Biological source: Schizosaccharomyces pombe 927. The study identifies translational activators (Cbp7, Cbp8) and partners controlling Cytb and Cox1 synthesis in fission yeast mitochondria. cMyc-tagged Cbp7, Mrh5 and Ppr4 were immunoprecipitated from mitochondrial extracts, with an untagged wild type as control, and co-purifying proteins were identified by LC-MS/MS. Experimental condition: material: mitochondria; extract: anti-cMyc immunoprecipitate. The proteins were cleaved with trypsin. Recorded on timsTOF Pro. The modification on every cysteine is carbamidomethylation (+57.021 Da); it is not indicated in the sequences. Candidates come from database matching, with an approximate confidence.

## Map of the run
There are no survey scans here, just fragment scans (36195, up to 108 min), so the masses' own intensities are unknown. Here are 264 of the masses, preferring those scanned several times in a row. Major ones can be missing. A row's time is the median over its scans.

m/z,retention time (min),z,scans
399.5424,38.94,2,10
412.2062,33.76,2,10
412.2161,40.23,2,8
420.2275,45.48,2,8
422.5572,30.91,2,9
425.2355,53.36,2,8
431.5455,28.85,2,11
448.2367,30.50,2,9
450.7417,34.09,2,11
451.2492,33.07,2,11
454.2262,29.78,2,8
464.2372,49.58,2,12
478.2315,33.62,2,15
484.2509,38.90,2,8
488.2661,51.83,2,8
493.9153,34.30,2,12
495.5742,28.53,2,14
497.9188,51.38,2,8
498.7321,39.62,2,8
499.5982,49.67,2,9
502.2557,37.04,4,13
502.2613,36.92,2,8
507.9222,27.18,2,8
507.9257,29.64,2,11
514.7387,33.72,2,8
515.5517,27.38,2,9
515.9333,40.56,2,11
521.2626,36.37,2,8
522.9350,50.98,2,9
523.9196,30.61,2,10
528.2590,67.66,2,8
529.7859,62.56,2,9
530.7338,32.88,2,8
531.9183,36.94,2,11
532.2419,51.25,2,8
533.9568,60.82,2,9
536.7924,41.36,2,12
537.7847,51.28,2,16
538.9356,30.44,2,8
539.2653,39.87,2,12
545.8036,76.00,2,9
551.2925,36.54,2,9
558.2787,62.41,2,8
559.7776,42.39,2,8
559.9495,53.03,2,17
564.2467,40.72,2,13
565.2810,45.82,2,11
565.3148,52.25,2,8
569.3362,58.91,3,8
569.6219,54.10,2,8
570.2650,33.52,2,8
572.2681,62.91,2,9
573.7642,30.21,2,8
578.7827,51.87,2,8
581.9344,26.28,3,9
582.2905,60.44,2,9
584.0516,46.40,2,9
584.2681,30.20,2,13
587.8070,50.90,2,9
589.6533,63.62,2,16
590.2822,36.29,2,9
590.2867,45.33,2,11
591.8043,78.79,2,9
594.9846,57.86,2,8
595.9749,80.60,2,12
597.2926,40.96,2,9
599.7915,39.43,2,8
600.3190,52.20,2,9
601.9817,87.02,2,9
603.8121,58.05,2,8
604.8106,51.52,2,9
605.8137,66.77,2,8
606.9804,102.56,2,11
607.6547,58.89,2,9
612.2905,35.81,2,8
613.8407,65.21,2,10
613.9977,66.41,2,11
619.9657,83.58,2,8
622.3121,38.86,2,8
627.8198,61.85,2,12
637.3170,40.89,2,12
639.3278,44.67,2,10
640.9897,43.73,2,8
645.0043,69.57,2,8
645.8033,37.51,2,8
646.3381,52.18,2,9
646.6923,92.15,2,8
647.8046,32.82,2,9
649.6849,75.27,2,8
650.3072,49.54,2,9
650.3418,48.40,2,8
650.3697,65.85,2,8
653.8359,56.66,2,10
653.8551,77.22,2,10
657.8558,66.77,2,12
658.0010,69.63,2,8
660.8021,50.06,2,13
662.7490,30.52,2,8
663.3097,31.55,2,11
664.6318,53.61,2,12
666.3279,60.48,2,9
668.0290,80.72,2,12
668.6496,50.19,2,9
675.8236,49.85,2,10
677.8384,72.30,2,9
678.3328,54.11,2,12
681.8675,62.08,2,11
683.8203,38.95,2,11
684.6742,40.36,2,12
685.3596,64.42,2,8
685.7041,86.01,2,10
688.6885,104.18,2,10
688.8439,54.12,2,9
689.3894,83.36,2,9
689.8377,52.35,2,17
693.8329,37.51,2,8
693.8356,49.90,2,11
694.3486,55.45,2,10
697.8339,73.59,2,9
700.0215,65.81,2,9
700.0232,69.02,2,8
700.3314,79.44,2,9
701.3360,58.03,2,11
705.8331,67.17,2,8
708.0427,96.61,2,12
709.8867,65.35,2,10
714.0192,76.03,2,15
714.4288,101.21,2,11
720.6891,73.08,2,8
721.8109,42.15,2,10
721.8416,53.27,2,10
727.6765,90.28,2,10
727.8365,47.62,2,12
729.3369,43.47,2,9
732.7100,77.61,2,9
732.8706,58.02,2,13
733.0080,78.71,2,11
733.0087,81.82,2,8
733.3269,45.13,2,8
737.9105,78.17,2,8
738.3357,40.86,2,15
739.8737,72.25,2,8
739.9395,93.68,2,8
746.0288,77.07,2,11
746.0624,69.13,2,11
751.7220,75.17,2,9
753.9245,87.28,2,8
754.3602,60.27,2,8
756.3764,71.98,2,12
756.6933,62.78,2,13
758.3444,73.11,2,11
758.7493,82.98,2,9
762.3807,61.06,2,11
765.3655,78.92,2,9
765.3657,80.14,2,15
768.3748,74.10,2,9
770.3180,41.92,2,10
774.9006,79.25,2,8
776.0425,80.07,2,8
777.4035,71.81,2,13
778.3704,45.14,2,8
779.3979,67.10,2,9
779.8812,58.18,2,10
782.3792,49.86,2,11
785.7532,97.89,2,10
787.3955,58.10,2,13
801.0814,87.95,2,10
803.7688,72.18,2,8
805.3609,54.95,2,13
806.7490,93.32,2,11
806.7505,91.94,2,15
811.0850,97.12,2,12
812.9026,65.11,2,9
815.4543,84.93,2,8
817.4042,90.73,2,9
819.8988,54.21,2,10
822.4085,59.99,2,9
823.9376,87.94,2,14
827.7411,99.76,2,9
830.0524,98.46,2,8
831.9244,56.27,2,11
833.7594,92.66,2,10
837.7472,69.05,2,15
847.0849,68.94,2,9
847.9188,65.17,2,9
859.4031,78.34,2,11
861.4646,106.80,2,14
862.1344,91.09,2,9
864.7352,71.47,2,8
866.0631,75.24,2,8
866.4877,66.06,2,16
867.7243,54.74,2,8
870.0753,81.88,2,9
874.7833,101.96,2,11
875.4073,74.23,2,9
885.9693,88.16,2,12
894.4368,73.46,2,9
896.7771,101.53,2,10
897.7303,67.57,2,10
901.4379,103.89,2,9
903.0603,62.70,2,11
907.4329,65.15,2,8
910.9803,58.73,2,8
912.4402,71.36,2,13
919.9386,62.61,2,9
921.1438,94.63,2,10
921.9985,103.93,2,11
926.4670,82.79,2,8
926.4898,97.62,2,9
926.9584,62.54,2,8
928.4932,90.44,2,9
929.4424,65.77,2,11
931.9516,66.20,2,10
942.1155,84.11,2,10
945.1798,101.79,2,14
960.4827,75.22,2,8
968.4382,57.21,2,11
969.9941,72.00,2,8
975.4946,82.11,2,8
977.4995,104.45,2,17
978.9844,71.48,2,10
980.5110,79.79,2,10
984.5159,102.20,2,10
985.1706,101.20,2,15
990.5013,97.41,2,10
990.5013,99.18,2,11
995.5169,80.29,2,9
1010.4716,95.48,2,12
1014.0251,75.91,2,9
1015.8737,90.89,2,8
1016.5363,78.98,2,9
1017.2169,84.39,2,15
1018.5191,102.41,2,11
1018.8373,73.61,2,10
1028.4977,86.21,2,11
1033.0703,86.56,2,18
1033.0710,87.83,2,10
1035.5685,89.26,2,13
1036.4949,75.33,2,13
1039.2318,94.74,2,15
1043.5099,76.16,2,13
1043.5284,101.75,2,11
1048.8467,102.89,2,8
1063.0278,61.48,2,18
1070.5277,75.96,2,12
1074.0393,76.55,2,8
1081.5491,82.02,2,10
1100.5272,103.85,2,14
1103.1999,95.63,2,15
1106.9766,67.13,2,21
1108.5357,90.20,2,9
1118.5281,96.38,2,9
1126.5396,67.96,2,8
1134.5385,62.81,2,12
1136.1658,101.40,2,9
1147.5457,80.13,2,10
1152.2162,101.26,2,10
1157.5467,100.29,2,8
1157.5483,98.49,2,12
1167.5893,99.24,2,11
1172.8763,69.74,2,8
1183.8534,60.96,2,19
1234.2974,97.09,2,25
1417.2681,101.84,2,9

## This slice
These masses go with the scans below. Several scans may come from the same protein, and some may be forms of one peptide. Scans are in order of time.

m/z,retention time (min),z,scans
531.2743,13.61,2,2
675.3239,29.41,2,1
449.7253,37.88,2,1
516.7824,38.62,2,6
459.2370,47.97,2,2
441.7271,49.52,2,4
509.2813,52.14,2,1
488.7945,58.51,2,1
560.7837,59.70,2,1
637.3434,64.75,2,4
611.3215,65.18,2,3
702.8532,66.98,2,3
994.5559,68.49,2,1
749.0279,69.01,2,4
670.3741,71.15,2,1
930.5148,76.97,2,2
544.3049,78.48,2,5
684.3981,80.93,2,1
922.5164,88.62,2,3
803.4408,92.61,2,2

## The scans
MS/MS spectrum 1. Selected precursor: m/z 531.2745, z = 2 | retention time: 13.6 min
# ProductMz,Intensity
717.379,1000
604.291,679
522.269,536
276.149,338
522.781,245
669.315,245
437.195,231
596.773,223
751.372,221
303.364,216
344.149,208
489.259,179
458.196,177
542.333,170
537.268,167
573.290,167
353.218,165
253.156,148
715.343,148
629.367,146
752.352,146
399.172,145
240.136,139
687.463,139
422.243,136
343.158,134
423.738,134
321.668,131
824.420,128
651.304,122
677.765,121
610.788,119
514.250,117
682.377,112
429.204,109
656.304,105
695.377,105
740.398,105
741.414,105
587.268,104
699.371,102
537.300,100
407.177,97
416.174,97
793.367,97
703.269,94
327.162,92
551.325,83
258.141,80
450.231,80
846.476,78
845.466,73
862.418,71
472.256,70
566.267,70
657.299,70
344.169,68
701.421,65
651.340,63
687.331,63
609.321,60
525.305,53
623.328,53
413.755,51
Assignment: ESKLDNVEK
Confidence in the match: very strong
Matched peaks: y4 489.26 | y5 +D 604.29 | y6 +L 717.38 | y7 +K 845.47 | b5 573.29 | b6 +N 687.33 | b6^2+ 344.17 | y2-H2O 258.14 | y5-NH3 587.27 | y6-H2O 699.37 | b3-H2O 327.16 | b6-H2O 669.32 | prec-H2O^2+ 522.27 | y7 13C 846.48

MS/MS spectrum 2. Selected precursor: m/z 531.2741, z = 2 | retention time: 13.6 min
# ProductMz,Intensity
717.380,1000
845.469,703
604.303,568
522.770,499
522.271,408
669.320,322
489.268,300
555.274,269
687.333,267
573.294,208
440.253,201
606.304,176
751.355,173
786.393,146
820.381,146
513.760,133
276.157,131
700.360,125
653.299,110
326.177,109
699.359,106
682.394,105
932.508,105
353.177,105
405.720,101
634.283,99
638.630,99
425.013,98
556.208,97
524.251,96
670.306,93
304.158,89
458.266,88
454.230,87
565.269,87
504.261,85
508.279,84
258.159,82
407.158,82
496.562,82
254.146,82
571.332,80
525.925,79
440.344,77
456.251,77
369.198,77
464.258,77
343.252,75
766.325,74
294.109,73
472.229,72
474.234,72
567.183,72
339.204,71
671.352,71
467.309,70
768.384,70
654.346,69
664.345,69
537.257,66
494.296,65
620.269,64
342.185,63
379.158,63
The same precursor as scan 1 and at about the same time. The peaks in common include that scan's b5, b6, y4, y5, y6 and y7.
Assignment: ESKLDNVEK
Confidence in the match: very strong
Matched peaks: y2 +EK 276.16 | y4 +NV 489.27 | y5 +D 604.30 | y6 +L 717.38 | y7 +K 845.47 | y8 +S 932.51 | b4 458.27 | b5 +D 573.29 | b6 +N 687.33 | b7 +V 786.39 | y6-H2O 699.36 | y6-NH3 700.36 | b4-H2O 440.25 | b5-H2O 555.27 | b6-H2O 669.32 | b6-NH3 670.31 | b7-H2O 768.38 | prec-H2O^2+ 522.27 | prec-NH3^2+ 522.77

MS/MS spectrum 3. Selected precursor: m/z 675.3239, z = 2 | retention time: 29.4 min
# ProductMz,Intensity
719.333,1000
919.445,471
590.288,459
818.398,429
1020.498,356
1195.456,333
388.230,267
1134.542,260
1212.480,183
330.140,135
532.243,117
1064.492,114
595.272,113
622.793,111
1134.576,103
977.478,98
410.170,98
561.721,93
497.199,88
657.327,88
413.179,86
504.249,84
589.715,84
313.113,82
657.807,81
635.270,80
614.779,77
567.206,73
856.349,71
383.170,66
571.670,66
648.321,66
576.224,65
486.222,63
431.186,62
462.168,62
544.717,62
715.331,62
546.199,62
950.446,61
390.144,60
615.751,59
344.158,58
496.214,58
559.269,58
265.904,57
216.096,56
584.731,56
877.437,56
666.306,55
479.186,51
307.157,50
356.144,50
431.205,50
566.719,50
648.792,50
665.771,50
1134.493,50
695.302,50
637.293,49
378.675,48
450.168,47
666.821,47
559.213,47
Assignment: SQNTTVESDNVR
Confidence in the match: very strong
Matched peaks: y3 +NVR 388.23 | y5 +SD 590.29 | y6 +E 719.33 | y7 +V 818.40 | y8 +T 919.45 | y9 +T 1020.50 | y10 +N 1134.54 | b2 +SQ 216.10 | b3 +N 330.14 | b4 +T 431.19 | b5 +T 532.24 | y4-NH3 486.22 | y10-NH3^2+ 559.27 | y11-H2O^2+ 622.79 | b3-NH3 313.11 | b4-H2O 413.18 | prec-H2O^2+ 666.31 | internal QNT 344.16

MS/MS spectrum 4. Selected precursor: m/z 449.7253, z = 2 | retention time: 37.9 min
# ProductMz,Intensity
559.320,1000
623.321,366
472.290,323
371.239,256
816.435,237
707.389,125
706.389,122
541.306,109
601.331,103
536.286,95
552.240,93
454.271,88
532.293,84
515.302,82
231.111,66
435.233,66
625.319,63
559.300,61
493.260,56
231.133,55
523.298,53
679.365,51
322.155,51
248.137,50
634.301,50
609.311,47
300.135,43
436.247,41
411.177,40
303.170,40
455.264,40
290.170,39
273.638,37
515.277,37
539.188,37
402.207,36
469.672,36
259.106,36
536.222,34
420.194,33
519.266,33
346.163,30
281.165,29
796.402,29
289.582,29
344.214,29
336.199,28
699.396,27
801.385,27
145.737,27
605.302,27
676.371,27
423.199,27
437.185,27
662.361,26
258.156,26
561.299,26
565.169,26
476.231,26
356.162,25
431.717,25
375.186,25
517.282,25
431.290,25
Assignment: QFSTLM(+15.99)R
Confidence in the match: strong
Matched peaks: y2 +M(+15.99)R 322.16 | y3 +L 435.23 | y4 +T 536.29 | y5 +S 623.32 | y2-CH4SO 258.16 | y3-CH4SO 371.24 | y4-CH4SO 472.29 | y4-NH3 519.27 | y5-CH4SO 559.32 | y5-H2O 605.30 | y6-CH4SO 706.39 | b2-NH3 259.11 | a2 248.14

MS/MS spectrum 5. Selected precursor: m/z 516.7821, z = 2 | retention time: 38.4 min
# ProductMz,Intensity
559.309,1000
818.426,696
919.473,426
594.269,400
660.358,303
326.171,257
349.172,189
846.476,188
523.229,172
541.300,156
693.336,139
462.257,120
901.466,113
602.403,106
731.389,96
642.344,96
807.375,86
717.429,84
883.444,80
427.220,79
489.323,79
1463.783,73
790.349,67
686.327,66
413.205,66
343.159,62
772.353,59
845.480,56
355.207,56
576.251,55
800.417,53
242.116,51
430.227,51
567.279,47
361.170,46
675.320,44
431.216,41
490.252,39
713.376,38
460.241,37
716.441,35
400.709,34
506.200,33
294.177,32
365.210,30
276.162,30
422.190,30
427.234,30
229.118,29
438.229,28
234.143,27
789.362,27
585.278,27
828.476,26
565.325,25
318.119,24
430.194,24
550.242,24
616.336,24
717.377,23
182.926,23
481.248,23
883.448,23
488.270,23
Assignment: ITSATPLDSK
Confidence in the match: very strong
Matched peaks: y2 +SK 234.14 | y3 +D 349.17 | y4 +L 462.26 | y5 +P 559.31 | y6 +T 660.36 | y7 +A 731.39 | y8 +S 818.43 | y9 +T 919.47 | y9^2+ 460.24 | y5-H2O 541.30 | y6-H2O 642.34 | y8-H2O 800.42 | y8-H2O^2+ 400.71 | y9-H2O 901.47 | internal LD 229.12 | internal PLD 326.17 | internal TSAT 361.17 | internal PLDS 413.21 | internal TPLD 427.22

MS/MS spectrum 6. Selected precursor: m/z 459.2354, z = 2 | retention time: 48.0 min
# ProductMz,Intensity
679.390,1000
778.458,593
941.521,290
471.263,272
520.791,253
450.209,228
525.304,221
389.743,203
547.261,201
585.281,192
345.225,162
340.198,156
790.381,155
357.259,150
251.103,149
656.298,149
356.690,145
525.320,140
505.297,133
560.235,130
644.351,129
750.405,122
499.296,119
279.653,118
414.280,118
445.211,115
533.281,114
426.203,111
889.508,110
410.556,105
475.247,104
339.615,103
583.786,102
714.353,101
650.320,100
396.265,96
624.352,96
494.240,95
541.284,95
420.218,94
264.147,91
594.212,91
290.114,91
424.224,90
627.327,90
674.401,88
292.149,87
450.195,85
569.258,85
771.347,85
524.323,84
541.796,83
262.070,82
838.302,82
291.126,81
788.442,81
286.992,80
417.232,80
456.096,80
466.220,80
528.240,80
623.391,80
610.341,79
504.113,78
Assignment: not identified

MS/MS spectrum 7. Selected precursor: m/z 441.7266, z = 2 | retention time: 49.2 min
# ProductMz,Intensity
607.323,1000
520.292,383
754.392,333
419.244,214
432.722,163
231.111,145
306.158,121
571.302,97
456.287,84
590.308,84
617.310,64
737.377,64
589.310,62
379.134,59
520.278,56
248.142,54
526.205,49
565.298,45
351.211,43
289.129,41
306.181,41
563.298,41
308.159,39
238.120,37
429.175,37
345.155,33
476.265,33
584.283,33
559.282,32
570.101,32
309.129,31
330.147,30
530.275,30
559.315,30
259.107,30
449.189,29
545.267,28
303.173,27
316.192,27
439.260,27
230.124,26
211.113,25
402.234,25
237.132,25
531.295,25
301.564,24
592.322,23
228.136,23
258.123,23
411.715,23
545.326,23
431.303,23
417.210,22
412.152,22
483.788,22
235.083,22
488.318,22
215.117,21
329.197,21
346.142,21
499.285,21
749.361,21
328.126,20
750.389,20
Relative to scan 4, this peptide measures about 16.00 Da lighter. Shifted by that mass: that scan's y2 to 306.16, y3 to 419.24, y4 to 520.29, y5 to 607.32.
Assignment: QFSTLMR
Confidence in the match: very strong
Matched peaks: y2 +MR 306.16 | y3 +L 419.24 | y4 +T 520.29 | y5 +S 607.32 | y6 +F 754.39 | y5-H2O 589.31 | b2-H2O 258.12 | b2-NH3 259.11 | b3-H2O 345.16 | b3-NH3 346.14 | b5-H2O 559.28 | a2 248.14 | prec-H2O^2+ 432.72

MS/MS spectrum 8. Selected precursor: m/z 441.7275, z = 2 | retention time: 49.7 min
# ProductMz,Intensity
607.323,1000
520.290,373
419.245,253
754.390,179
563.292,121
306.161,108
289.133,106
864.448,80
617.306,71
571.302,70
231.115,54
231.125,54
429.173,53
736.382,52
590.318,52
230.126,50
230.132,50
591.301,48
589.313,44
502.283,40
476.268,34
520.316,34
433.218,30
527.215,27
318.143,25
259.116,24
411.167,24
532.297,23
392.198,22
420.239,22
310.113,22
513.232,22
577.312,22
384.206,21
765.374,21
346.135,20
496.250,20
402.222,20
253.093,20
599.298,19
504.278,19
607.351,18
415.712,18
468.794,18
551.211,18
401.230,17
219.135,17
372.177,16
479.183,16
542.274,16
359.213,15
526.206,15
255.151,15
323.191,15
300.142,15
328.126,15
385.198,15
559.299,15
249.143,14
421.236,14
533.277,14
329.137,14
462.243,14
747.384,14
Same precursor as scan 7. The peaks in common include that scan's y2, y3, y4, y5 and y6.
Assignment: QFSTLMR
Confidence in the match: very strong
Matched peaks: y2 +MR 306.16 | y3 +L 419.25 | y4 +T 520.29 | y5 +S 607.32 | y6 +F 754.39 | y2-NH3 289.13 | y3-H2O 401.23 | y3-NH3 402.22 | y4-H2O 502.28 | y5-H2O 589.31 | y6-H2O 736.38 | b3-NH3 346.14 | prec-NH3^2+ 433.22

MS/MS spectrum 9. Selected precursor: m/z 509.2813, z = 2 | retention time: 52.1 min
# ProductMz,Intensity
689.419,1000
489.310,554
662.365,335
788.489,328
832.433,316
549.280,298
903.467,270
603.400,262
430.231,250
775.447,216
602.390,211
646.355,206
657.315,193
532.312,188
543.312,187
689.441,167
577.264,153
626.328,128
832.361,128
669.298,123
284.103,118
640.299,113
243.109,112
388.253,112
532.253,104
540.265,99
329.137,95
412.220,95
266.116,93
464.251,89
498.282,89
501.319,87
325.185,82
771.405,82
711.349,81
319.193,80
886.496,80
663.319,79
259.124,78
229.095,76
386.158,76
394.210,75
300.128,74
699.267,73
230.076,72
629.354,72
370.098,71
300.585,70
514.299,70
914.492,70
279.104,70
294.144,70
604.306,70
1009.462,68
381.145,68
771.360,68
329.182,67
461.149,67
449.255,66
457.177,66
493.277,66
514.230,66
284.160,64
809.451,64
Assignment: DNVSLTQIK
Confidence in the match: very strong
Matched peaks: y3 +QIK 388.25 | y4 +T 489.31 | y5 +L 602.39 | y6 +S 689.42 | y7 +V 788.49 | b2 +DN 230.08 | internal SLTQ 430.23
Likely interfering peptide: LAWNNVTAK (2+), giving y5 532.31 | y6 646.36 | y7 832.43 | y8 903.47

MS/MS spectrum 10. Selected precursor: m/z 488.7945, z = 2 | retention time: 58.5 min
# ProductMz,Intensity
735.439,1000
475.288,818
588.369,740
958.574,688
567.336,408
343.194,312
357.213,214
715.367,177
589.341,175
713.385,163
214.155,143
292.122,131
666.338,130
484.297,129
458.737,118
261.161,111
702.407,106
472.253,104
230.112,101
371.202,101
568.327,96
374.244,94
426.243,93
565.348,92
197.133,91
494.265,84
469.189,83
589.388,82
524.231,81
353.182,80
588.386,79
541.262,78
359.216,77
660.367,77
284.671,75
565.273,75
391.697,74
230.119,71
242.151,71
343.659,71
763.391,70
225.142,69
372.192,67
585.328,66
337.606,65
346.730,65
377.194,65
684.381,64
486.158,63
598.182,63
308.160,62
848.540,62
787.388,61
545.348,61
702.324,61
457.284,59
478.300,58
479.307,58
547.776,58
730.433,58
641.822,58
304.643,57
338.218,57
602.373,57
Assignment: QIFLTQVK
Confidence in the match: very strong
Matched peaks: y3 +QVK 374.24 | y4 +T 475.29 | y5 +L 588.37 | y6 +F 735.44 | y7 +I 848.54 | b2 +QI 242.15 | y3-NH3 357.21 | y4-H2O 457.28 | y6-H2O^2+ 359.22 | b3-H2O 371.20 | b3-NH3 372.19 | b4-H2O 484.30 | b6-H2O 713.39 | a2 214.16 | internal TQ 230.11 | internal IF 261.16

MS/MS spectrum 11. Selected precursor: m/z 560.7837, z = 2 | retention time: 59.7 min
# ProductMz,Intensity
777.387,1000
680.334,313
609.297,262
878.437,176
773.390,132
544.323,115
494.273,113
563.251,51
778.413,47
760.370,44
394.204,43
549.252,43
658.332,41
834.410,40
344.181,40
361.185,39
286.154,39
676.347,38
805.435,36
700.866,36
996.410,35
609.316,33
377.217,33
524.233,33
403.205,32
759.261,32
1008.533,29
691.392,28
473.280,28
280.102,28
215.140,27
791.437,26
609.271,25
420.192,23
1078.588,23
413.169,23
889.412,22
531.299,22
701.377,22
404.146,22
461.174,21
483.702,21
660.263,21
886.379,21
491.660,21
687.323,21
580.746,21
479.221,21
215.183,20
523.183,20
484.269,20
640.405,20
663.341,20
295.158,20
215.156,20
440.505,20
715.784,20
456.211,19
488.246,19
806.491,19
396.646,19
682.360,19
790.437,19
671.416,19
Assignment: ELTPADFTAR
Confidence in the match: very strong
Matched peaks: y4 494.27 | y5 +D 609.30 | y6 +A 680.33 | y7 +P 777.39 | y8 +T 878.44 | b3 +ELT 344.18 | a2 215.14

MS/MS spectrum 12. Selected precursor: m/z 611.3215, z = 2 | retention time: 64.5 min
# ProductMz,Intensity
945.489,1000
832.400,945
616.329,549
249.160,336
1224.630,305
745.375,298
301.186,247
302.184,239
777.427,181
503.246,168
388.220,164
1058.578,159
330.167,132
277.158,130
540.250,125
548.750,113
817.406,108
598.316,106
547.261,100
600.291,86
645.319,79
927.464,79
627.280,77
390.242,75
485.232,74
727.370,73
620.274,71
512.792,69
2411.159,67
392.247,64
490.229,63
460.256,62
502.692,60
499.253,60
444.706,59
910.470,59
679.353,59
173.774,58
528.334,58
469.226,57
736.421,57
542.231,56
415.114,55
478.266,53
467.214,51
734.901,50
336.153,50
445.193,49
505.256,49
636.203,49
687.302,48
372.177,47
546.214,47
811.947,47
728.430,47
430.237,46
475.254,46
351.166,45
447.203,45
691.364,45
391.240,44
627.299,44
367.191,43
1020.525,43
Assignment: YILSELDSPGK
Confidence in the match: very strong
Matched peaks: y3 +PGK 301.19 | y4 +S 388.22 | y5 +D 503.25 | y6 +L 616.33 | y7 +E 745.38 | y8 +S 832.40 | y9 +L 945.49 | y10 +I 1058.58 | b2 +YI 277.16 | b3 +L 390.24 | y5-H2O 485.23 | y6-H2O 598.32 | y7-H2O 727.37 | y9-H2O 927.46 | a2 249.16 | internal LSE 330.17 | internal SELD 445.19

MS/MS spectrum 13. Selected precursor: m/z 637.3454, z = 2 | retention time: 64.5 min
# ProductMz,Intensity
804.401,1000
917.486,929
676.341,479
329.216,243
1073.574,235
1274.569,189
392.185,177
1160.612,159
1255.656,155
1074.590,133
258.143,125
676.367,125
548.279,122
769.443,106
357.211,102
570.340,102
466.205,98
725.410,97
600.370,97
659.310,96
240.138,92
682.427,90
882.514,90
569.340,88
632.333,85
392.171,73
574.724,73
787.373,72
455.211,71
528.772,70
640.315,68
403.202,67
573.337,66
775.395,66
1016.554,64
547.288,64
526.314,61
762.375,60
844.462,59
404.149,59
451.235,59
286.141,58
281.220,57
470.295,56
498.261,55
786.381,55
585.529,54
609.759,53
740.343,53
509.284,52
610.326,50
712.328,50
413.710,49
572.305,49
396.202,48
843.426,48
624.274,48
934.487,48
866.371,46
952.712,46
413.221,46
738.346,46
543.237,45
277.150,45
Assignment: LSGVLQQRPEF
Confidence in the match: very strong
Matched peaks: y3 +PEF 392.19 | y4 +R 548.28 | y5 +Q 676.34 | y6 +Q 804.40 | y7 +L 917.49 | y8 +V 1016.55 | y9 +G 1073.57 | y10 +S 1160.61 | b3 +LSG 258.14 | b4 +V 357.21 | b5 +L 470.30 | b8 +QQR 882.51 | y5-NH3 659.31 | y6-H2O 786.38 | y6-NH3 787.37 | y9-NH3^2+ 528.77 | b3-H2O 240.14 | a4 329.22

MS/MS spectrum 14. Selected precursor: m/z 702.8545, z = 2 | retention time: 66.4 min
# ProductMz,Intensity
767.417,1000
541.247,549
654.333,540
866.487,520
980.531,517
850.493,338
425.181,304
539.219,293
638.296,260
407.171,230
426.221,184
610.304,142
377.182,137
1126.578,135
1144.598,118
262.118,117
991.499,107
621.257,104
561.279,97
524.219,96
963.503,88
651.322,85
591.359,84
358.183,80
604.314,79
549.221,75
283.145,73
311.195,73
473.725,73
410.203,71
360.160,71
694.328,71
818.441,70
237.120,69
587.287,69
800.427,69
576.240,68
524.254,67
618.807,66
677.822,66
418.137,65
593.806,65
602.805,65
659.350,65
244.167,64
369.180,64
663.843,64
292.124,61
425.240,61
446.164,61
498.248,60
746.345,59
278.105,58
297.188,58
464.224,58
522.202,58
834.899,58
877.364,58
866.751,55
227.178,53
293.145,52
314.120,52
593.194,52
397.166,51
Assignment: NFYNVLLDNHR
Confidence in the match: very strong
Matched peaks: y3 +NHR 426.22 | y4 +D 541.25 | y5 +L 654.33 | y6 +L 767.42 | y7 +V 866.49 | y8 +N 980.53 | b2 +NF 262.12 | b3 +Y 425.18 | b4 +N 539.22 | b5 +V 638.30 | y4-NH3 524.22 | y7-NH3^2+ 425.24 | y8-NH3 963.50 | y9-NH3 1126.58 | b3-H2O 407.17 | b4-NH3 522.20 | b5-NH3 621.26 | internal YNV 377.18 | internal FYNV 524.25

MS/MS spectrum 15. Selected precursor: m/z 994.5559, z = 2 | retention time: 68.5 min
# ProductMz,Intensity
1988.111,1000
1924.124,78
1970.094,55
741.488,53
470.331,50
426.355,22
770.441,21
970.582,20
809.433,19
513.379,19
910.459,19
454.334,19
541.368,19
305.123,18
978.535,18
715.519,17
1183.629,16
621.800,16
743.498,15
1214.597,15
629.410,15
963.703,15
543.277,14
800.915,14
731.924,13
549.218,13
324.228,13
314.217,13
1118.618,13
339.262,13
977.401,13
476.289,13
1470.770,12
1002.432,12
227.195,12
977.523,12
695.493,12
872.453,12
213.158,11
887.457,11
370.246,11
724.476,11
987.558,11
Assignment: KILVSSLTQM(+15.99)TGNEPLLK
Confidence in the match: strong
Matched peaks: y4 470.33 | y7 +GNE 770.44 | b4 454.33 | b5 +S 541.37 | b7 +SL 741.49 | b9 +TQ 970.58 | y11-CH4SO 1183.63 | y14-CH4SO 1470.77

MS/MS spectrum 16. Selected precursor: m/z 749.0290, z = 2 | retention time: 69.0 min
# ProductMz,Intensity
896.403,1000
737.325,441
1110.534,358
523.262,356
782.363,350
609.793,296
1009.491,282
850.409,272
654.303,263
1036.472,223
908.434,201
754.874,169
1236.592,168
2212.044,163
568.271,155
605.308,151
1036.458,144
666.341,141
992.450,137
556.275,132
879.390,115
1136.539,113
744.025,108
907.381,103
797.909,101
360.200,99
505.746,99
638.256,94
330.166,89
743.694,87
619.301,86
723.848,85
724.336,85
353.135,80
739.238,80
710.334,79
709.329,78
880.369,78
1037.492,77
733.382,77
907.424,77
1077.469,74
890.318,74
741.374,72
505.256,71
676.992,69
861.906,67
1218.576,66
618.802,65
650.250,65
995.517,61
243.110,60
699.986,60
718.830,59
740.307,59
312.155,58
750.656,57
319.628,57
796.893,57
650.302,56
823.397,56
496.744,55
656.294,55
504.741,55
Assignment: unassigned

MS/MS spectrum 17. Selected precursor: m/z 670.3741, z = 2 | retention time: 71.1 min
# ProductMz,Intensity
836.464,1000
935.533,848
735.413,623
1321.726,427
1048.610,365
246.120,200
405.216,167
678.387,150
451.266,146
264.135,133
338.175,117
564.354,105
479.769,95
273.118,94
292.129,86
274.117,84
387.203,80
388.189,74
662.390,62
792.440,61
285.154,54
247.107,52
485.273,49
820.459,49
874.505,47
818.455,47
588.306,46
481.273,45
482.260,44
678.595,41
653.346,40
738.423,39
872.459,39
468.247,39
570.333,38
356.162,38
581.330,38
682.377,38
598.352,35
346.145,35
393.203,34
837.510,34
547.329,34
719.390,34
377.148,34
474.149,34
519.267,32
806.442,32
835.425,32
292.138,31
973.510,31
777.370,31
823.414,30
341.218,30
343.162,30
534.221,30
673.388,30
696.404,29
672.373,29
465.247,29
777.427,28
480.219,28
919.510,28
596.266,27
Assignment: QYIVTGNLLYR
Confidence in the match: very strong
Matched peaks: y3 +LYR 451.27 | y4 +L 564.35 | y5 +N 678.39 | y6 +G 735.41 | y7 +T 836.46 | y8 +V 935.53 | y9 +I 1048.61 | b2 +QY 292.13 | b3 +I 405.22 | y4-NH3 547.33 | y7-H2O 818.46 | b2-H2O 274.12 | b3-H2O 387.20 | b3-NH3 388.19 | b5-NH3 588.31 | b8-NH3 872.46 | a2 264.14 | internal TGN 273.12 | internal GNL 285.15 | internal NLL 341.22

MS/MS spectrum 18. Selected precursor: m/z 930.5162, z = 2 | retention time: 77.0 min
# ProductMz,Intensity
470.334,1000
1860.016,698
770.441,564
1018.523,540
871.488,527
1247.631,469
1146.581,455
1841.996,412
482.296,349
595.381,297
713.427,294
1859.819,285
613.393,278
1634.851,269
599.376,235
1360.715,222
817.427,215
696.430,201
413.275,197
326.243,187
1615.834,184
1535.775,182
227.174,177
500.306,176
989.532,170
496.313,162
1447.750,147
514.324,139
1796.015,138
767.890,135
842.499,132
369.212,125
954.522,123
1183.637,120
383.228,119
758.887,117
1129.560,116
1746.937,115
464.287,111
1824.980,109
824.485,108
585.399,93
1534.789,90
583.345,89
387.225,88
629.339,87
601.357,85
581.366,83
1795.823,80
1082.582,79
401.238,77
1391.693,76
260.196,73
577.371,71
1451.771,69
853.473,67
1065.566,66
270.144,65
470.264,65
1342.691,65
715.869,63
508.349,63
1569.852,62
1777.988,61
Compared with scan 15, this peptide measures about 128.08 Da lighter. The peaks in common include that scan's y4 and y7. Moved by the same mass: scan 15's b9 to 842.50 (b8 here).
Assignment: ILVSSLTQM(+15.99)TGNEPLLK
Confidence in the match: very strong
Matched peaks: y2 +LK 260.20 | y4 +PL 470.33 | y5 +E 599.38 | y7 +GN 770.44 | y8 +T 871.49 | y9 +M(+15.99) 1018.52 | y10 +Q 1146.58 | y11 +T 1247.63 | y12 +L 1360.72 | y13 +S 1447.75 | y14 +S 1534.79 | y14^2+ 767.89 | y15^2+ +V 817.43 | y16 +L 1746.94 | b2 +IL 227.17 | b3 +V 326.24 | b4 +S 413.28 | b5 +S 500.31 | b6 +L 613.39 | b8 +TQ 842.50 | b9 +M(+15.99) 989.53 | y5-H2O 581.37 | y8-H2O 853.47 | y9-CH4SO 954.52 | y10-CH4SO 1082.58 | y10-NH3 1129.56 | y11-CH4SO 1183.64 | y12-H2O 1342.69 | y13-NH3^2+ 715.87 | y14-H2O^2+ 758.89 | y15-CH4SO 1569.85 | y15-H2O 1615.83 | b5-H2O 482.30 | b6-H2O 595.38 | b7-H2O 696.43 | b8-H2O 824.49 | a6 585.40 | prec 1860.02 | internal LVSS 387.23

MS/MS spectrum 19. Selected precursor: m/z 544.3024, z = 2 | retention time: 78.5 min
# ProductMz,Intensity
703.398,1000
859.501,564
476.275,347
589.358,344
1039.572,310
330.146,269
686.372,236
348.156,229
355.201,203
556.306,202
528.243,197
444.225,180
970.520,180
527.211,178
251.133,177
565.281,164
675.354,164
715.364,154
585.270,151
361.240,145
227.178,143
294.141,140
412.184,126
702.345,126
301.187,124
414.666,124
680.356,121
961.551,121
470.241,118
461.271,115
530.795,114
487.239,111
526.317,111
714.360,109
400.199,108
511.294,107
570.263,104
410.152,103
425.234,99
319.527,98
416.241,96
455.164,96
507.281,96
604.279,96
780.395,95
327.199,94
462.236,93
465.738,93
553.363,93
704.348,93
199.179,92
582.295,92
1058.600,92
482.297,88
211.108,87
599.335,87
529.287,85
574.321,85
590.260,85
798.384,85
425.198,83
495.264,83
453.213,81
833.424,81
Assignment: no reliable match

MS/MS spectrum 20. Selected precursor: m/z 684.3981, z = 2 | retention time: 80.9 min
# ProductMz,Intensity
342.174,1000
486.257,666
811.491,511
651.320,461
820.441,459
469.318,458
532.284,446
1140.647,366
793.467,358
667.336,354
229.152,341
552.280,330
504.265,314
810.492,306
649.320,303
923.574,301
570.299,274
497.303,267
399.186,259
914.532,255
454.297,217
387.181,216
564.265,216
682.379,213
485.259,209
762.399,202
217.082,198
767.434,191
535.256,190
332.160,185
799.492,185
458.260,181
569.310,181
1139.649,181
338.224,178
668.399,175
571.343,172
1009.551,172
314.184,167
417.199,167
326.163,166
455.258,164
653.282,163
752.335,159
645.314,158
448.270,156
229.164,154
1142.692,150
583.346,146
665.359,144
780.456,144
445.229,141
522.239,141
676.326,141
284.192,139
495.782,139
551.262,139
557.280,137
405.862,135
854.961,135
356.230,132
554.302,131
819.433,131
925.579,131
Assignment: LNNLNKLLSEPI
Confidence in the match: very strong
Matched peaks: y2 +PI 229.15 | y4 +SE 445.23 | y7 +KLL 799.49 | y10 +NLN 1140.65 | b3 +LNN 342.17 | b4 +L 455.26 | b5 +N 569.31 | b7 +KL 810.49 | b8 +L 923.57 | b10 +SE 1139.65 | y8-H2O^2+ 448.27 | b5-NH3 552.28 | b7-NH3 793.47 | a3 314.18 | internal LNK 356.23

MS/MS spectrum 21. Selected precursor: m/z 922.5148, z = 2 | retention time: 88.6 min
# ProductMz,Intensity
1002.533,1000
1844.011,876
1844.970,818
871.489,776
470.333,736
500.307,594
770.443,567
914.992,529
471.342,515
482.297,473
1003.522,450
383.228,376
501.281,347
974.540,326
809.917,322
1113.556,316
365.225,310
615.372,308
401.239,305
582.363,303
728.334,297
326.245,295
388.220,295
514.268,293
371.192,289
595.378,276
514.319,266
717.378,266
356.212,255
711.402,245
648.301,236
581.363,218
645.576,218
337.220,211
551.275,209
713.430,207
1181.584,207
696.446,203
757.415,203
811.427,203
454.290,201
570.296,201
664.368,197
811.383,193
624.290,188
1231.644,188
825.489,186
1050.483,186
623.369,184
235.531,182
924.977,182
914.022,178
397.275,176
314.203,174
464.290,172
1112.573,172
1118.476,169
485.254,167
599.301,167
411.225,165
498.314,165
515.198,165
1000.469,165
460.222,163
Against scan 18, the neutral mass is about 16.00 Da lighter. Recurring here: that scan's b3, b5, y4, y7 and y8. Shifted by that mass: that scan's y9 to 1002.53, y11 to 1231.64.
Assignment: ILVSSLTQMTGNEPLLK
Confidence in the match: very strong
Matched peaks: y4 470.33 | y6 +NE 713.43 | y7 +G 770.44 | y8 +T 871.49 | y9 +M 1002.53 | y11 +TQ 1231.64 | b3 +ILV 326.25 | b5 +SS 500.31 | y5-H2O 581.36 | y10-H2O 1112.57 | y10-NH3 1113.56 | b5-H2O 482.30 | b6-H2O 595.38

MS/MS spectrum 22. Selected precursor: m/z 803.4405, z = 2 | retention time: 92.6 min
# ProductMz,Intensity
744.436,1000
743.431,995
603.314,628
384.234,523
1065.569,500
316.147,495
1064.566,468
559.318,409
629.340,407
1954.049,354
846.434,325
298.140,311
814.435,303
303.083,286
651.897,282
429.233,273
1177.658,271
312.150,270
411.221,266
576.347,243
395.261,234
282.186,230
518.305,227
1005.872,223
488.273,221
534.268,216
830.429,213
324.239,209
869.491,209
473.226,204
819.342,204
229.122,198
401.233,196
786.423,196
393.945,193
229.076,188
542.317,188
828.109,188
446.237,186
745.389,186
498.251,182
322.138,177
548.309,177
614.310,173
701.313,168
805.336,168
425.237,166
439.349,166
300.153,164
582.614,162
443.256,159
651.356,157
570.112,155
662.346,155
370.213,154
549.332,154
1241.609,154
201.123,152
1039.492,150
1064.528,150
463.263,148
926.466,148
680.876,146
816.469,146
Assignment: VESLLSSFPALVSEK
Confidence in the match: strong
Matched peaks: y7 743.43 | y10 +SSF 1064.57 | y11 +L 1177.66 | b2 +VE 229.12 | b3 +S 316.15 | b4 +L 429.23 | b5 +L 542.32 | b6 +S 629.34 | y13-NH3^2+ 680.88 | y14-NH3^2+ 745.39 | b3-H2O 298.14 | b4-H2O 411.22 | a2 201.12 | internal SSF 322.14 | y10 13C 1065.57

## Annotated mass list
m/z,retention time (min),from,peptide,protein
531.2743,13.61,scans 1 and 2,ESKLDNVEK,atp5
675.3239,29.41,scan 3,SQNTTVESDNVR,ret2
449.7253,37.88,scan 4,QFSTLM(+15.99)R,atp5
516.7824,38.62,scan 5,ITSATPLDSK,atp5
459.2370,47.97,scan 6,unassigned,-
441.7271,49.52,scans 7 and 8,QFSTLMR,atp5
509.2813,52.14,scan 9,DNVSLTQIK,ret2
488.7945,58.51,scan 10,QIFLTQVK,its3
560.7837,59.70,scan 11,ELTPADFTAR,its3
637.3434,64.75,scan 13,LSGVLQQRPEF,atp5
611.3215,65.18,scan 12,YILSELDSPGK,its3
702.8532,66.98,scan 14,NFYNVLLDNHR,atp5
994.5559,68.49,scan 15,KILVSSLTQM(+15.99)TGNEPLLK,atp5
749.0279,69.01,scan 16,unassigned,-
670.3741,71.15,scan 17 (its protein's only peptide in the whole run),QYIVTGNLLYR,SPAC29A4.14c (rests on one peptide)
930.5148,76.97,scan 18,ILVSSLTQM(+15.99)TGNEPLLK,atp5
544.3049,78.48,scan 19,unassigned,-
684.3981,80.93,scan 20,LNNLNKLLSEPI,atp5
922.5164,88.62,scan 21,ILVSSLTQMTGNEPLLK,atp5
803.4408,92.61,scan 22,VESLLSSFPALVSEK,ret2

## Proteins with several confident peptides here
- Scans 1, 2, 4, 5, 7, 8, 13, 14, 15, 18, 20 and 21: 8 peptides of ATP synthase subunit 5, mitochondrial (atp5, O74479). These scans cover residues 54-62, 67-77, 92-120, 130-136, 146-155 and 205-216 of its 216 residues.
- Scans 3, 9 and 22: 3 peptides of Coatomer subunit delta (ret2, O74496). These scans cover residues 29-55 and 123-131 of its 240 residues.
- Scans 10, 11 and 12: 3 peptides of Phosphatidylinositol 4-phosphate 5-kinase its3 (its3, O13853). These scans cover residues 292-301, 353-363 and 488-495 of its 742 residues.